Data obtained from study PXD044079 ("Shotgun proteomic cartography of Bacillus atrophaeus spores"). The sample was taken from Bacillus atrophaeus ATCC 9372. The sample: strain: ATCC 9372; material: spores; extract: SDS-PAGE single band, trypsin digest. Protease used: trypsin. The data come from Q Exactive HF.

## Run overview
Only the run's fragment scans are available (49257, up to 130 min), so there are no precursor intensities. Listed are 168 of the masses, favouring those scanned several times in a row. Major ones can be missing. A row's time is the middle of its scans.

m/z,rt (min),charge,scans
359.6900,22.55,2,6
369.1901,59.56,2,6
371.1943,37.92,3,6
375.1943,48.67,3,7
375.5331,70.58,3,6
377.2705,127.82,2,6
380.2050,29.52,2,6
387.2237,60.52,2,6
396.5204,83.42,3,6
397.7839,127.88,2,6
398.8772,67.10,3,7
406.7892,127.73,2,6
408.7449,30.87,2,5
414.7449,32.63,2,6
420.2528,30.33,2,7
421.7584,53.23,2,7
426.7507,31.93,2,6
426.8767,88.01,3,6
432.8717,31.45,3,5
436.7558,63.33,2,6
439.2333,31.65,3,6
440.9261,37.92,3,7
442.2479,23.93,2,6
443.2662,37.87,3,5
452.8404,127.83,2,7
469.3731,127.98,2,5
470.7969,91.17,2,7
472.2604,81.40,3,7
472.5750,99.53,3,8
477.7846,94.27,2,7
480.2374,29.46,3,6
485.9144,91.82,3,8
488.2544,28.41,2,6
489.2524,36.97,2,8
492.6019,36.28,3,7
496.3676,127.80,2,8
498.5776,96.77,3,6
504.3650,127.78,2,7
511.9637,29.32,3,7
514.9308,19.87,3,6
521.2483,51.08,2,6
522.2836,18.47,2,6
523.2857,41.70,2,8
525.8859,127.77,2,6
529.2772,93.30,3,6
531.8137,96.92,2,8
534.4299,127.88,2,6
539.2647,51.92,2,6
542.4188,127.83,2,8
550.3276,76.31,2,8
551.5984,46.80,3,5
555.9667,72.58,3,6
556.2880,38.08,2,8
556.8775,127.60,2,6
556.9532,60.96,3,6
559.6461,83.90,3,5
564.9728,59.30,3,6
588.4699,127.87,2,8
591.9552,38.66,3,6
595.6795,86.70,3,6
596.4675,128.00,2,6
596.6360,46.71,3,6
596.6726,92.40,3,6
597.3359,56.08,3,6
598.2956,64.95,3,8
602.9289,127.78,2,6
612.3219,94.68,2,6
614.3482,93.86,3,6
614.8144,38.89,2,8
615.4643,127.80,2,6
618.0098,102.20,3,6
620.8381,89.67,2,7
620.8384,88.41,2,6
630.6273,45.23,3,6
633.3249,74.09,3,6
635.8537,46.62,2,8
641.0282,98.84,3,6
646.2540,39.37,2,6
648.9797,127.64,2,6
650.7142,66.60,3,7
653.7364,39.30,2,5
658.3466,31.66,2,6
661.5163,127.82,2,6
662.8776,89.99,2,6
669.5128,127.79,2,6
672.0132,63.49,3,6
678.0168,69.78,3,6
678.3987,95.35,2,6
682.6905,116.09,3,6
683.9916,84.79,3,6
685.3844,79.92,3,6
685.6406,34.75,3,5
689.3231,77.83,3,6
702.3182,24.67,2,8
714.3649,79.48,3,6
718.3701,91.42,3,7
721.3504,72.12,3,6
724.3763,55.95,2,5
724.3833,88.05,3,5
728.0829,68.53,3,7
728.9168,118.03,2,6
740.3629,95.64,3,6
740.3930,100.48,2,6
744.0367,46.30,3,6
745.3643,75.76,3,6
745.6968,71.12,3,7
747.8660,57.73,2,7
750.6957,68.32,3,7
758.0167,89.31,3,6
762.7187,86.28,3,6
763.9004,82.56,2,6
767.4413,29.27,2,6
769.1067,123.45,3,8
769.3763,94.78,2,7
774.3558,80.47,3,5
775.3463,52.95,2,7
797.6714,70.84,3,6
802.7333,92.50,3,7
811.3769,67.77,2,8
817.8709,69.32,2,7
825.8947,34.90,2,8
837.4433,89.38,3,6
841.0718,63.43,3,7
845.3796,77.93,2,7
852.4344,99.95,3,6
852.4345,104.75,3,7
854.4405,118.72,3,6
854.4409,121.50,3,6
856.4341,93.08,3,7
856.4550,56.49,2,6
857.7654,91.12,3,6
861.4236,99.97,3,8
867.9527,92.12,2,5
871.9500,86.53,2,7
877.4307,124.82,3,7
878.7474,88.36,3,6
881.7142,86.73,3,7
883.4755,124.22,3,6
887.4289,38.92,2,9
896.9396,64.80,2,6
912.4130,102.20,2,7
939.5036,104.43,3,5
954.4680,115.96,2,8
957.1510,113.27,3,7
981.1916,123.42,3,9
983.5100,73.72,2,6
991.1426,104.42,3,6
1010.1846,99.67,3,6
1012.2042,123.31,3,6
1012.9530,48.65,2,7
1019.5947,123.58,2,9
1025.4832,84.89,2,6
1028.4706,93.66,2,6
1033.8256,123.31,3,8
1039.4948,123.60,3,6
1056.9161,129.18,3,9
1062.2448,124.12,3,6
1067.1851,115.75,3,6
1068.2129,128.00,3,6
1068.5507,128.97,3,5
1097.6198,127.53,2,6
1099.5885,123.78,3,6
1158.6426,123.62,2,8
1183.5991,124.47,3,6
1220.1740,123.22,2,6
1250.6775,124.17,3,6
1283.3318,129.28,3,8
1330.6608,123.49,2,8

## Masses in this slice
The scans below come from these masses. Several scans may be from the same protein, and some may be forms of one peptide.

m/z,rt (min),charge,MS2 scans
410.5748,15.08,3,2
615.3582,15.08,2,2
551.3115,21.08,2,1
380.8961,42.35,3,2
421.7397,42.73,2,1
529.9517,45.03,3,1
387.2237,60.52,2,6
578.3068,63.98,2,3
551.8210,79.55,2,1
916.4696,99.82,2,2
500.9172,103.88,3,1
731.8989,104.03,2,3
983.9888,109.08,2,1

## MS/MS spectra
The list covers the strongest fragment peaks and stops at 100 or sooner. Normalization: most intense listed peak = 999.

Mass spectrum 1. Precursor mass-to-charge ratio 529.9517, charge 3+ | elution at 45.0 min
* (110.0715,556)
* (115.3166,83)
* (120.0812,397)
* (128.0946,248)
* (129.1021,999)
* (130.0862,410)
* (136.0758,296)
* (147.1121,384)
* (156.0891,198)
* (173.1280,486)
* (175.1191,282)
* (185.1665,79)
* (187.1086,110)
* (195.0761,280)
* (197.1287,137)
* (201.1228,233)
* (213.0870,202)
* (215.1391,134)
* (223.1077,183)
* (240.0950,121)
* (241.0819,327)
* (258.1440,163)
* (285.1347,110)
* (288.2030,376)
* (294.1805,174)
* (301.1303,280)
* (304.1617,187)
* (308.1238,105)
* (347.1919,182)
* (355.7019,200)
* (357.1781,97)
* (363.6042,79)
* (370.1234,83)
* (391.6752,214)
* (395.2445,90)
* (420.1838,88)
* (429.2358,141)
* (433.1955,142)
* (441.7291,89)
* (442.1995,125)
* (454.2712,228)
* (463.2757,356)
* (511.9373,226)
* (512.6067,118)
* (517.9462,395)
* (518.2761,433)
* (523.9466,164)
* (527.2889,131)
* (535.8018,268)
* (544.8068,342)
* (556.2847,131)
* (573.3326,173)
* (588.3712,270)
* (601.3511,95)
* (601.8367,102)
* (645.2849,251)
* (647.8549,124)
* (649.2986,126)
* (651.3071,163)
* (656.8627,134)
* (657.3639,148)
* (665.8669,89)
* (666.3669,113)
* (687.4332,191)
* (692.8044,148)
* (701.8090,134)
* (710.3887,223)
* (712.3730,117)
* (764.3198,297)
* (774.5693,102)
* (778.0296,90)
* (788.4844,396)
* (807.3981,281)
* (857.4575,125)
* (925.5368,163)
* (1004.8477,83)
Best candidate: QEEIYHTVLKAEK
How sure: high, 99%
Annotation:
147.1121: y1
347.1919: y3
588.3712: y5
687.4332: y6
788.4844: y7
925.5368: y8
463.2757: y8²⁺
544.8068: y9²⁺
601.3511: y10²⁺
665.8669: y11²⁺
129.1021: y1-H2O
130.0862: y1-NH3
258.1440: y2-H2O
454.2712: y8-H2O²⁺
535.8018: y9-H2O²⁺
656.8627: y11-H2O²⁺
657.3639: y11-NH3²⁺
240.0950: b2-H2O
241.0819: b2-NH3
370.1234: b3-NH3
645.2849: b5-H2O
391.6752: b6-H2O²⁺
442.1995: b7-H2O²⁺
712.3730: b12-H2O²⁺
523.9466: precursor-H2O³⁺
110.0715: Imm-H
136.0758: Imm-Y
666.3669: y11²⁺ M+1

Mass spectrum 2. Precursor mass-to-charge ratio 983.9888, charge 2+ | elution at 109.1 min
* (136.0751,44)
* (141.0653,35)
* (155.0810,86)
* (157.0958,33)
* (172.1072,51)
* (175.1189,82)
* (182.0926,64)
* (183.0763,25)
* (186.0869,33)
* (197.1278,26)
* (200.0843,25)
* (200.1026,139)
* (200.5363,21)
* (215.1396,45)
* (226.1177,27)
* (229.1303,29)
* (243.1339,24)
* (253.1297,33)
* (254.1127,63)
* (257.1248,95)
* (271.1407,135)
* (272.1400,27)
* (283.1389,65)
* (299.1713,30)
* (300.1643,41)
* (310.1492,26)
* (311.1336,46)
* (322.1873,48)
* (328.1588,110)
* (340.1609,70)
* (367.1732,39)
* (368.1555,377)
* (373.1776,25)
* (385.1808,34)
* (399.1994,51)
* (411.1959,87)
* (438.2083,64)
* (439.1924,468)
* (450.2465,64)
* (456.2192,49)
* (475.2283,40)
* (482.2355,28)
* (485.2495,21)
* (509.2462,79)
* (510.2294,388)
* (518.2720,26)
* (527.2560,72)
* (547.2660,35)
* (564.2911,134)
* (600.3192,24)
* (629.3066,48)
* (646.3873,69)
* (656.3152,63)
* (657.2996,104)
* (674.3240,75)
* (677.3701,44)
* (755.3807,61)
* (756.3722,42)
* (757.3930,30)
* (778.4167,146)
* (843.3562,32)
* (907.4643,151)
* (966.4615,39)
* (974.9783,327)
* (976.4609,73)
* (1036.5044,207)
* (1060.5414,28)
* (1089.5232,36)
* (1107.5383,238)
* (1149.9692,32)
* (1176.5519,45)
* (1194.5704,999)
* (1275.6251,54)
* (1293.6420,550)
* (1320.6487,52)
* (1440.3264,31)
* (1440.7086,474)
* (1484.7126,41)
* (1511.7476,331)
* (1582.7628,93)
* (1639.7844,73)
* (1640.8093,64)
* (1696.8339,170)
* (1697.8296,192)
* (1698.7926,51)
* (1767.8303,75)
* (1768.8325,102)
Best candidate: QAAGGAAFVSAEETLNQFR
How sure: high, 99%
Annotation:
175.1189: y1
322.1873: y2
450.2465: y3
564.2911: y4
677.3701: y5
778.4167: y6
907.4643: y7
1036.5044: y8
1107.5383: y9
1194.5704: y10
1293.6420: y11
1440.7086: y12
1511.7476: y13
756.3722: y13²⁺
1582.7628: y14
1639.7844: y15
1696.8339: y16
200.1026: b2
271.1407: b3
328.1588: b4
385.1808: b5
456.2192: b6
527.2560: b7
674.3240: b8
547.2660: y4-NH3
1089.5232: y9-H2O
1176.5519: y10-H2O
1275.6251: y11-H2O
182.0926: b2-H2O
183.0763: b2-NH3
253.1297: b3-H2O
254.1127: b3-NH3
310.1492: b4-H2O
311.1336: b4-NH3
367.1732: b5-H2O
368.1555: b5-NH3
438.2083: b6-H2O
439.1924: b6-NH3
509.2462: b7-H2O
510.2294: b7-NH3
656.3152: b8-H2O
657.2996: b8-NH3
755.3807: b9-H2O
172.1072: a2
300.1643: a4
974.9783: precursor-H2O²⁺
186.0869: AGG internal
197.1278: TL-H2O internal
215.1396: TL internal
257.1248: AAGG internal
1697.8296: y16 M+1

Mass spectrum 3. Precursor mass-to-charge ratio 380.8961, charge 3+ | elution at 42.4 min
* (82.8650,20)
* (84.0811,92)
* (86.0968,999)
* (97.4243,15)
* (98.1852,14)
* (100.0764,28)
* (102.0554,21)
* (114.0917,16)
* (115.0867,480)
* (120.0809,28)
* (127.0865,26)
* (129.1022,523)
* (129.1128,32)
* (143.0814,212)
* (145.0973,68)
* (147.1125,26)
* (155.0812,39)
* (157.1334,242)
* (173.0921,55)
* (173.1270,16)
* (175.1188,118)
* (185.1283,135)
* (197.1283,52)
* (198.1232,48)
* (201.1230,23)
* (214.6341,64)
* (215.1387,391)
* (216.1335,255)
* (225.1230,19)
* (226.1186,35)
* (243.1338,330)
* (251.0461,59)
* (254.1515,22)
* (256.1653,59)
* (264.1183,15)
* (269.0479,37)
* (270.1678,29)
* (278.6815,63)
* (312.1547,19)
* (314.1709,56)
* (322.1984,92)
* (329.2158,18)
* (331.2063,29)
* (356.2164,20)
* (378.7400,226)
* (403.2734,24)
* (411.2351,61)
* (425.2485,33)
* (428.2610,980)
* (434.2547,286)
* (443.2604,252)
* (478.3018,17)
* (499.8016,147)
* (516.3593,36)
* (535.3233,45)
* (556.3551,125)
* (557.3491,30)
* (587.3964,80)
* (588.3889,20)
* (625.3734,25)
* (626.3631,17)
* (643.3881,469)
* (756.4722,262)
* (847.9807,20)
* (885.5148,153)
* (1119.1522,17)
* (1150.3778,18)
Best candidate: AAIELSKPGVR
How sure: high, 99%
Annotation:
175.1188: y1
331.2063: y3
428.2610: y4
214.6341: y4²⁺
556.3551: y5
278.6815: y5²⁺
643.3881: y6
322.1984: y6²⁺
756.4722: y7
378.7400: y7²⁺
885.5148: y8
443.2604: y8²⁺
499.8016: y9²⁺
535.3233: y10²⁺
143.0814: b2
256.1653: b3
434.2547: b9²⁺
411.2351: y4-NH3
270.1678: y5-NH3²⁺
625.3734: y6-H2O
626.3631: y6-NH3
425.2485: b9-H2O²⁺
115.0867: a2
127.0865: PG-CO internal
155.0812: PG internal
157.1334: AI-CO internal
173.1270: LS-CO internal
185.1283: AI internal
198.1232: SK-H2O internal
201.1230: LS internal
215.1387: IE-CO internal
216.1335: SK internal
225.1230: IE-H2O internal
243.1338: IE internal
254.1515: PGV internal
314.1709: AIE internal
329.2158: LSK internal
356.2164: IEL internal
84.0811: Imm-K-NH3
86.0968: Imm-L/I
102.0554: Imm-E
129.1128: Imm-R

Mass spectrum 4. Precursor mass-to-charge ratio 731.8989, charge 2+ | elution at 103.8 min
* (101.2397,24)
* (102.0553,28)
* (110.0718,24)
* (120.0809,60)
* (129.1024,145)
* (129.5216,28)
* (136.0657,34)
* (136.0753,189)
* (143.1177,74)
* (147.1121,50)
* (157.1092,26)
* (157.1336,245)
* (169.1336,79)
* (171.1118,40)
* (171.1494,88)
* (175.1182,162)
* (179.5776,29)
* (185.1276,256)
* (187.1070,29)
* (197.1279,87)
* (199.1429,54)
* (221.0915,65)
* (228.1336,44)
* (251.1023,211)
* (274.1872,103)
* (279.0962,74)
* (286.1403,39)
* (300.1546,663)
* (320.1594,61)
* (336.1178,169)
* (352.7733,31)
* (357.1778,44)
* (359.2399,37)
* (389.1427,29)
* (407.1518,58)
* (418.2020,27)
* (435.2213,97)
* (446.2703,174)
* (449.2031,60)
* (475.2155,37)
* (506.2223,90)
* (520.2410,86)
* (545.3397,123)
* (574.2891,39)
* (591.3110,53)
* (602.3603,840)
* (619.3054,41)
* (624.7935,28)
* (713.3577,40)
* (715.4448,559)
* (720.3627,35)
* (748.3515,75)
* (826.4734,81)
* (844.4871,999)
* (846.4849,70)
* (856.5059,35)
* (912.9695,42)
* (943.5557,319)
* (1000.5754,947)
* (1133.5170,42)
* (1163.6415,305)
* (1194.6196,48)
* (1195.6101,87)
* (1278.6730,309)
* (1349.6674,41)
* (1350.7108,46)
Best candidate: LADYGVEIGVSALR
How sure: high, 99%
Annotation:
175.1182: y1
359.2399: y3
446.2703: y4
545.3397: y5
602.3603: y6
715.4448: y7
844.4871: y8
943.5557: y9
1000.5754: y10
1163.6415: y11
1278.6730: y12
185.1276: b2
300.1546: b3
520.2410: b5
619.3054: b6
748.3515: b7
157.1092: y1-H2O
826.4734: y8-H2O
157.1336: a2
591.3110: a6
143.1177: IG-CO internal
171.1118: IG internal
187.1070: VS internal
221.0915: YG internal
251.1023: DY-CO internal
279.0962: DY internal
286.1403: GVE internal
320.1594: YGV internal
336.1178: DYG internal
449.2031: YGVE internal
102.0553: Imm-E
136.0753: Imm-Y

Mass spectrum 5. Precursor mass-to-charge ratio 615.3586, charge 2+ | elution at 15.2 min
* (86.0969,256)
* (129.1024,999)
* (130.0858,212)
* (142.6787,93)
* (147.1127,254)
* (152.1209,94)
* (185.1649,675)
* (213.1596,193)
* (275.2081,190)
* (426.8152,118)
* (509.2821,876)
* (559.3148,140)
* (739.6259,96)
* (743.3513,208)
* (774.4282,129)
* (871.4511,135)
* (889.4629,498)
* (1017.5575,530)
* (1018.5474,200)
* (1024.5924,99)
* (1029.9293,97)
Best candidate: LVKDQEEIKK
How sure: high, 99%
Annotation:
147.1127: y1
275.2081: y2
774.4282: y6
889.4629: y7
1017.5575: y8
509.2821: y8²⁺
213.1596: b2
129.1024: y1-H2O
130.0858: y1-NH3
871.4511: y7-H2O
185.1649: a2
86.0969: Imm-L/I

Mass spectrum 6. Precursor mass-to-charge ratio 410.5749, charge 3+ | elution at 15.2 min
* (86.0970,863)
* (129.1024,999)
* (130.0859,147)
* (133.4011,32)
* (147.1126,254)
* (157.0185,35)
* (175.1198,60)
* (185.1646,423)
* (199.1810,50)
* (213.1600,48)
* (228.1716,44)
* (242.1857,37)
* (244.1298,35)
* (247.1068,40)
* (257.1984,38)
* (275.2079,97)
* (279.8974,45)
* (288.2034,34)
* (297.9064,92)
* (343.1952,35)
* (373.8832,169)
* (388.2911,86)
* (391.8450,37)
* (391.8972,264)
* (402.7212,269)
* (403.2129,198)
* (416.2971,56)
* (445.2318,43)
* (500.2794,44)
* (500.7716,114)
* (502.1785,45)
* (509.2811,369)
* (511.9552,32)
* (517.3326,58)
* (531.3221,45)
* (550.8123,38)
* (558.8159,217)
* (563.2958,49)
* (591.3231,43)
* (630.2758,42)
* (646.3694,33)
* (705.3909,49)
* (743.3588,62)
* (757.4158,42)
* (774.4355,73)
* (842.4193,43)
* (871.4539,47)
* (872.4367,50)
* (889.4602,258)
Same neutral mass as scan 5, in a different charge state and at about the same time. Shared peaks include that scan's b2, y1, y2, y6, y7 and y8²⁺.
Best candidate: LVKDQEEIKK
How sure: high, 99%
Annotation:
147.1126: y1
275.2079: y2
388.2911: y3
517.3326: y4
646.3694: y5
774.4355: y6
889.4602: y7
445.2318: y7²⁺
509.2811: y8²⁺
558.8159: y9²⁺
213.1600: b2
842.4193: b7
129.1024: y1-H2O
130.0859: y1-NH3
257.1984: y2-H2O
757.4158: y6-NH3
871.4539: y7-H2O
872.4367: y7-NH3
500.2794: y8-H2O²⁺
500.7716: y8-NH3²⁺
185.1646: a2
228.1716: VK internal
242.1857: IK internal
244.1298: KD internal
343.1952: VKD internal
502.1785: DQEE internal
86.0970: Imm-L/I

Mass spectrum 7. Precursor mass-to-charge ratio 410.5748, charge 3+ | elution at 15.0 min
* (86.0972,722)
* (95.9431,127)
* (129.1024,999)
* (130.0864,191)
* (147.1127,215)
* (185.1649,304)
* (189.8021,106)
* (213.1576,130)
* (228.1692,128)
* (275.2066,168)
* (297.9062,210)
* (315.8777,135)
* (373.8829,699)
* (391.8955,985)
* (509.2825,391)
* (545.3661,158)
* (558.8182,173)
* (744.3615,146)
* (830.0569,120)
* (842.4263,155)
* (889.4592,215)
The same neutral mass as scan 5, at another charge and at about the same time. Shared peaks include that scan's b2, y1, y2, y7 and y8²⁺.
Best candidate: LVKDQEEIKK
How sure: high, 99%
Annotation:
147.1127: y1
275.2066: y2
889.4592: y7
509.2825: y8²⁺
558.8182: y9²⁺
213.1576: b2
842.4263: b7
129.1024: y1-H2O
130.0864: y1-NH3
185.1649: a2
228.1692: VK internal
86.0972: Imm-L/I

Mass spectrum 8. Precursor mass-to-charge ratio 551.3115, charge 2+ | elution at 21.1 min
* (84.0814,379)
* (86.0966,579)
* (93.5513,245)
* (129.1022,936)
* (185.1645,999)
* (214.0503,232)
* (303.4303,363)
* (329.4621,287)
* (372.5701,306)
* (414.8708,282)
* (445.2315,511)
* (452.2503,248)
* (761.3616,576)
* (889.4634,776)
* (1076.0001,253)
Compared with scan 5, this peptide measures about 128.09 Da lighter. Moved by the same mass, divided by the ion's charge: scan 5's y7 to 761.3616 (y6 here), y8 to 889.4634 (y7 here), y8²⁺ to 445.2315 (y7²⁺ here).
Best candidate: LVKDQEEIK
How sure: fairly high, 90%
Annotation:
761.3616: y6
889.4634: y7
445.2315: y7²⁺
129.1022: y1-H2O
185.1645: a2
84.0814: Imm-K-NH3
86.0966: Imm-L/I

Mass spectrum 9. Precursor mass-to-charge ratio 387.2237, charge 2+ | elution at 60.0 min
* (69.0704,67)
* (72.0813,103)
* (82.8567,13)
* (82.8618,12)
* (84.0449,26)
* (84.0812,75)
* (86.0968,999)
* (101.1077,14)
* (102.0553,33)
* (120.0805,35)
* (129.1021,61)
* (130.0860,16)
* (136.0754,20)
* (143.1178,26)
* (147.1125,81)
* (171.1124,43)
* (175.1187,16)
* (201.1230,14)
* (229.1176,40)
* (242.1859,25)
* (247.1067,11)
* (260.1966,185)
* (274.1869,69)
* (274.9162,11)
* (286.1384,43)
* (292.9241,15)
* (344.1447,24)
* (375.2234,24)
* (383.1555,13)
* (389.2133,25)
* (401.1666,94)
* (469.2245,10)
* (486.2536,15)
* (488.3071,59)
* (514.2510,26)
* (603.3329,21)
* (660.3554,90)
Best candidate: IGDLDLK
How sure: high, 99%
Annotation:
147.1125: y1
260.1966: y2
375.2234: y3
488.3071: y4
603.3329: y5
660.3554: y6
171.1124: b2
286.1384: b3
514.2510: b5
129.1021: y1-H2O
130.0860: y1-NH3
242.1859: y2-H2O
143.1178: a2
486.2536: a5
201.1230: DL-CO internal
229.1176: DL internal
344.1447: DLD internal
401.1666: GDLD internal
84.0812: Imm-K-NH3
86.0968: Imm-L/I
101.1077: Imm-K

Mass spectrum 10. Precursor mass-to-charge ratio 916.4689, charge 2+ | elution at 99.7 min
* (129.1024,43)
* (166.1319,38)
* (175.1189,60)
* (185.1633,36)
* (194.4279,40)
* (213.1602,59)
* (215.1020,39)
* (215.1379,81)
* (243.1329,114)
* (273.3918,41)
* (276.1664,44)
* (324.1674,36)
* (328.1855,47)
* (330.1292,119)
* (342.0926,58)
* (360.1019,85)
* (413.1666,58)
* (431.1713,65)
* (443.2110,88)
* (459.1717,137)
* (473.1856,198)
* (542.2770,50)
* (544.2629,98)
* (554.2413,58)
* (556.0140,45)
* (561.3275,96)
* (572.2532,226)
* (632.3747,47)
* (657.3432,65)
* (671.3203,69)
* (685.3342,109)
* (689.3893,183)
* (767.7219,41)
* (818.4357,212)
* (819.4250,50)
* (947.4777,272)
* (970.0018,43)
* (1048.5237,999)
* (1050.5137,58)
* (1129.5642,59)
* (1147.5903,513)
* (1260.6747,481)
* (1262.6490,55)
Best candidate: IEDDVLVTEEGATALTR
How sure: high, 99%
Annotation:
175.1189: y1
276.1664: y2
561.3275: y5
632.3747: y6
689.3893: y7
818.4357: y8
947.4777: y9
1048.5237: y10
1147.5903: y11
1260.6747: y12
243.1329: b2
473.1856: b4
572.2532: b5
685.3342: b6
1129.5642: y11-H2O
554.2413: b5-H2O
215.1379: a2
544.2629: a5
657.3432: a6
185.1633: VL-CO internal
213.1602: VL internal
215.1020: DV internal
328.1855: DVL internal
330.1292: DDV internal
342.0926: EDD-H2O internal
360.1019: EDD internal
443.2110: DDVL internal
459.1717: EDDV internal

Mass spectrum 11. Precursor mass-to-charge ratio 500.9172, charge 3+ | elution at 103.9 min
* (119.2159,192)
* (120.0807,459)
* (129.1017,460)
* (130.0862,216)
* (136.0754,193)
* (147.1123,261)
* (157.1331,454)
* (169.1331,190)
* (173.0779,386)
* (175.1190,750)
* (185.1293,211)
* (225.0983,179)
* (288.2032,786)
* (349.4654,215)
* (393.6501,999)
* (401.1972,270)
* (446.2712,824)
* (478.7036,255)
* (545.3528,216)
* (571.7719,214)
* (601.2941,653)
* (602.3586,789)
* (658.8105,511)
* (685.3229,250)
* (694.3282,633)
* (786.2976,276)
Compared with scan 4, this peptide measures about 37.95 Da heavier. Recurring here: that scan's b2, y1, y4 and y6. Shifted by that mass: scan 4's b7 to 786.2976.
Best candidate: LADYGVEIGVSALR and a calcium ion in place of two protons (+37.947 Da), position not fixed by the fragments
How sure: fairly high, 90%
Annotation:
175.1190: y1
288.2032: y2
446.2712: y4
602.3586: y6
601.2941: y11²⁺
401.1972: y11³⁺
658.8105: y12²⁺
694.3282: y13²⁺
185.1293: b2
786.2976: b7
685.3229: y13-H2O²⁺
157.1331: a2
136.0754: Imm-Y

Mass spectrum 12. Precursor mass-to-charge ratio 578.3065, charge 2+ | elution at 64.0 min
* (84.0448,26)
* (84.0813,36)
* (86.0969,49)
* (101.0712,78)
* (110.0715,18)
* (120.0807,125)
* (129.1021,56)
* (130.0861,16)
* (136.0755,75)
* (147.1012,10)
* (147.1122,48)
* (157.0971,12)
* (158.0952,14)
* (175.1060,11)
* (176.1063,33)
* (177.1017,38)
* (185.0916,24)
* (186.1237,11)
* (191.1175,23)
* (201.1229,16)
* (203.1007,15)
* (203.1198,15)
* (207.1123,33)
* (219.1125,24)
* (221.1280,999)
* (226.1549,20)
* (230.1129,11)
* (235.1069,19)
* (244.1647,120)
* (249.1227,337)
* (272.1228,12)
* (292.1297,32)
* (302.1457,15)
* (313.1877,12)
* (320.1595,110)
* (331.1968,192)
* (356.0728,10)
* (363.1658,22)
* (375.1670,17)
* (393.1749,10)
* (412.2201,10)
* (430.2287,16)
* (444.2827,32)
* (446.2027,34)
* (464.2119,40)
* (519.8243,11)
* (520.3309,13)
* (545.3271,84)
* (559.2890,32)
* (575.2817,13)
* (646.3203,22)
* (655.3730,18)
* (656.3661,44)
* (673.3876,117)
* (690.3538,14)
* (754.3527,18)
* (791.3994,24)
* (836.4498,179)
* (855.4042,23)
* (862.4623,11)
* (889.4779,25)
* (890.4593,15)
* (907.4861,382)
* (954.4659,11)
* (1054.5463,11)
Best candidate: TFAYQTISPK
How sure: high, 99%
Annotation:
147.1122: y1
244.1647: y2
331.1968: y3
444.2827: y4
545.3271: y5
673.3876: y6
836.4498: y7
907.4861: y8
1054.5463: y9
249.1227: b2
320.1595: b3
129.1021: y1-H2O
130.0861: y1-NH3
226.1549: y2-H2O
313.1877: y3-H2O
655.3730: y6-H2O
656.3661: y6-NH3
889.4779: y8-H2O
890.4593: y8-NH3
302.1457: b3-H2O
221.1280: a2
157.0971: SP-CO internal
185.0916: SP internal
191.1175: FA-CO internal
201.1229: IS internal
207.1123: AY-CO internal
219.1125: FA internal
230.1129: QT internal
235.1069: AY internal
292.1297: YQ internal
363.1658: AYQ internal
375.1670: YQT-H2O internal
393.1749: YQT internal
430.2287: QTIS internal
464.2119: AYQT internal
84.0448: Imm-Q-NH3
84.0813: Imm-K-NH3
86.0969: Imm-L/I
101.0712: Imm-Q
120.0807: Imm-F
136.0755: Imm-Y

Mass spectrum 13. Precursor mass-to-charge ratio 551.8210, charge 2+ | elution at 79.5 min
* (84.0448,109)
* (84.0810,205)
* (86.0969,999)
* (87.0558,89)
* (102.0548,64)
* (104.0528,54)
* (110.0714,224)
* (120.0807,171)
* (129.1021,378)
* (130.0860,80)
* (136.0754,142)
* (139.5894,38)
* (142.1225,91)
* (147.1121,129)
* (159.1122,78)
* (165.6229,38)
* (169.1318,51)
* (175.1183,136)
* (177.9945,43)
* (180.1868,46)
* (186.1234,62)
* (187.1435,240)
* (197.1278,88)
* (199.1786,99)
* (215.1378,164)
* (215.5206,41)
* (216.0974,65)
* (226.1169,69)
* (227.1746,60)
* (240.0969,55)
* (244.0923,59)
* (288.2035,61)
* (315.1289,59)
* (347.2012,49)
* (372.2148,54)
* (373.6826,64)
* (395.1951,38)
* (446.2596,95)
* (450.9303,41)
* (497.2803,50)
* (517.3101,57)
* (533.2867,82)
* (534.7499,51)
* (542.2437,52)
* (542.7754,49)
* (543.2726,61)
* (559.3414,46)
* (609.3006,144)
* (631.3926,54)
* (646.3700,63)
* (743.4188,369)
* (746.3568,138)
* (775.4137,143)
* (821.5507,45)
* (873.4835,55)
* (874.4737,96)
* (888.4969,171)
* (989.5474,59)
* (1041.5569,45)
Best candidate: ITIDTLAVEK
How sure: high, 99%
Annotation:
147.1121: y1
446.2596: y4
559.3414: y5
775.4137: y7
888.4969: y8
989.5474: y9
215.1378: b2
129.1021: y1-H2O
130.0860: y1-NH3
197.1278: b2-H2O
187.1435: a2
84.0448: Imm-E-H2O
84.0810: Imm-K-NH3
86.0969: Imm-L/I
102.0548: Imm-E

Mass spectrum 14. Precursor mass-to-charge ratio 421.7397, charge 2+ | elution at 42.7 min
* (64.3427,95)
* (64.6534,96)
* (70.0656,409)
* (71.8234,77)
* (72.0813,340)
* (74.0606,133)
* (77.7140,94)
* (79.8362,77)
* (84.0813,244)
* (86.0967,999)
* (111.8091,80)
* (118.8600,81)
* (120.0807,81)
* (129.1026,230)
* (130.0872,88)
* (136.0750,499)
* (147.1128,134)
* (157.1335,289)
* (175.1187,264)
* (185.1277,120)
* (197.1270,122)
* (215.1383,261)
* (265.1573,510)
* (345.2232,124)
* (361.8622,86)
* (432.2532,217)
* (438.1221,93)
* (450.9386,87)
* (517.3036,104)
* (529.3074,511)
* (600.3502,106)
Best candidate: ELAPSGIR
How sure: high, 99%
Annotation:
175.1187: y1
345.2232: y3
432.2532: y4
529.3074: y5
265.1573: y5²⁺
600.3502: y6
215.1383: a2
157.1335: LA-CO internal
185.1277: LA internal
70.0656: Imm-P
86.0967: Imm-L/I

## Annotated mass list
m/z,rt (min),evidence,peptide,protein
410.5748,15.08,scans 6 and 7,LVKDQEEIKK,Xaa-Pro dipeptidase (A0ABM5LVU1)
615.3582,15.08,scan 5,LVKDQEEIKK,Xaa-Pro dipeptidase (A0ABM5LVU1)
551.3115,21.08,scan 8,LVKDQEEIK,Xaa-Pro dipeptidase (A0ABM5LVU1)
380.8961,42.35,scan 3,AAIELSKPGVR,Xaa-Pro dipeptidase (A0ABM5LVU1)
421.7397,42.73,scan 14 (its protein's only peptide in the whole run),ELAPSGIR,fabG (rests on one peptide)
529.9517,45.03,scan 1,QEEIYHTVLKAEK,Xaa-Pro dipeptidase (A0ABM5LVU1)
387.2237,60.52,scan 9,IGDLDLK,Xaa-Pro dipeptidase (A0ABM5LVU1)
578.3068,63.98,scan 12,TFAYQTISPK,Xaa-Pro dipeptidase (A0ABM5LVU1)
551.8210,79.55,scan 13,ITIDTLAVEK,Xaa-Pro dipeptidase (A0ABM5LVU1)
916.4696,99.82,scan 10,IEDDVLVTEEGATALTR,Xaa-Pro dipeptidase (A0ABM5LVU1)
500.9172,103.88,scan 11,LADYGVEIGVSALR with a calcium ion in place of two protons (+37.947 Da); the site is not settled,Xaa-Pro dipeptidase (A0ABM5LVU1)
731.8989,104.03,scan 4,LADYGVEIGVSALR,Xaa-Pro dipeptidase (A0ABM5LVU1)
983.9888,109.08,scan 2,QAAGGAAFVSAEETLNQFR,Xaa-Pro dipeptidase (A0ABM5LVU1)

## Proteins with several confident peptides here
- Scans 1, 2, 3, 4, 5, 6, 7, 8, 9, 10, 11, 12 and 13: 10 peptides of Xaa-Pro dipeptidase (BATR1942_04690, A0ABM5LVU1). These scans cover residues 95-104, 117-145, 152-165, 237-277 and 339-355 of its 364 residues.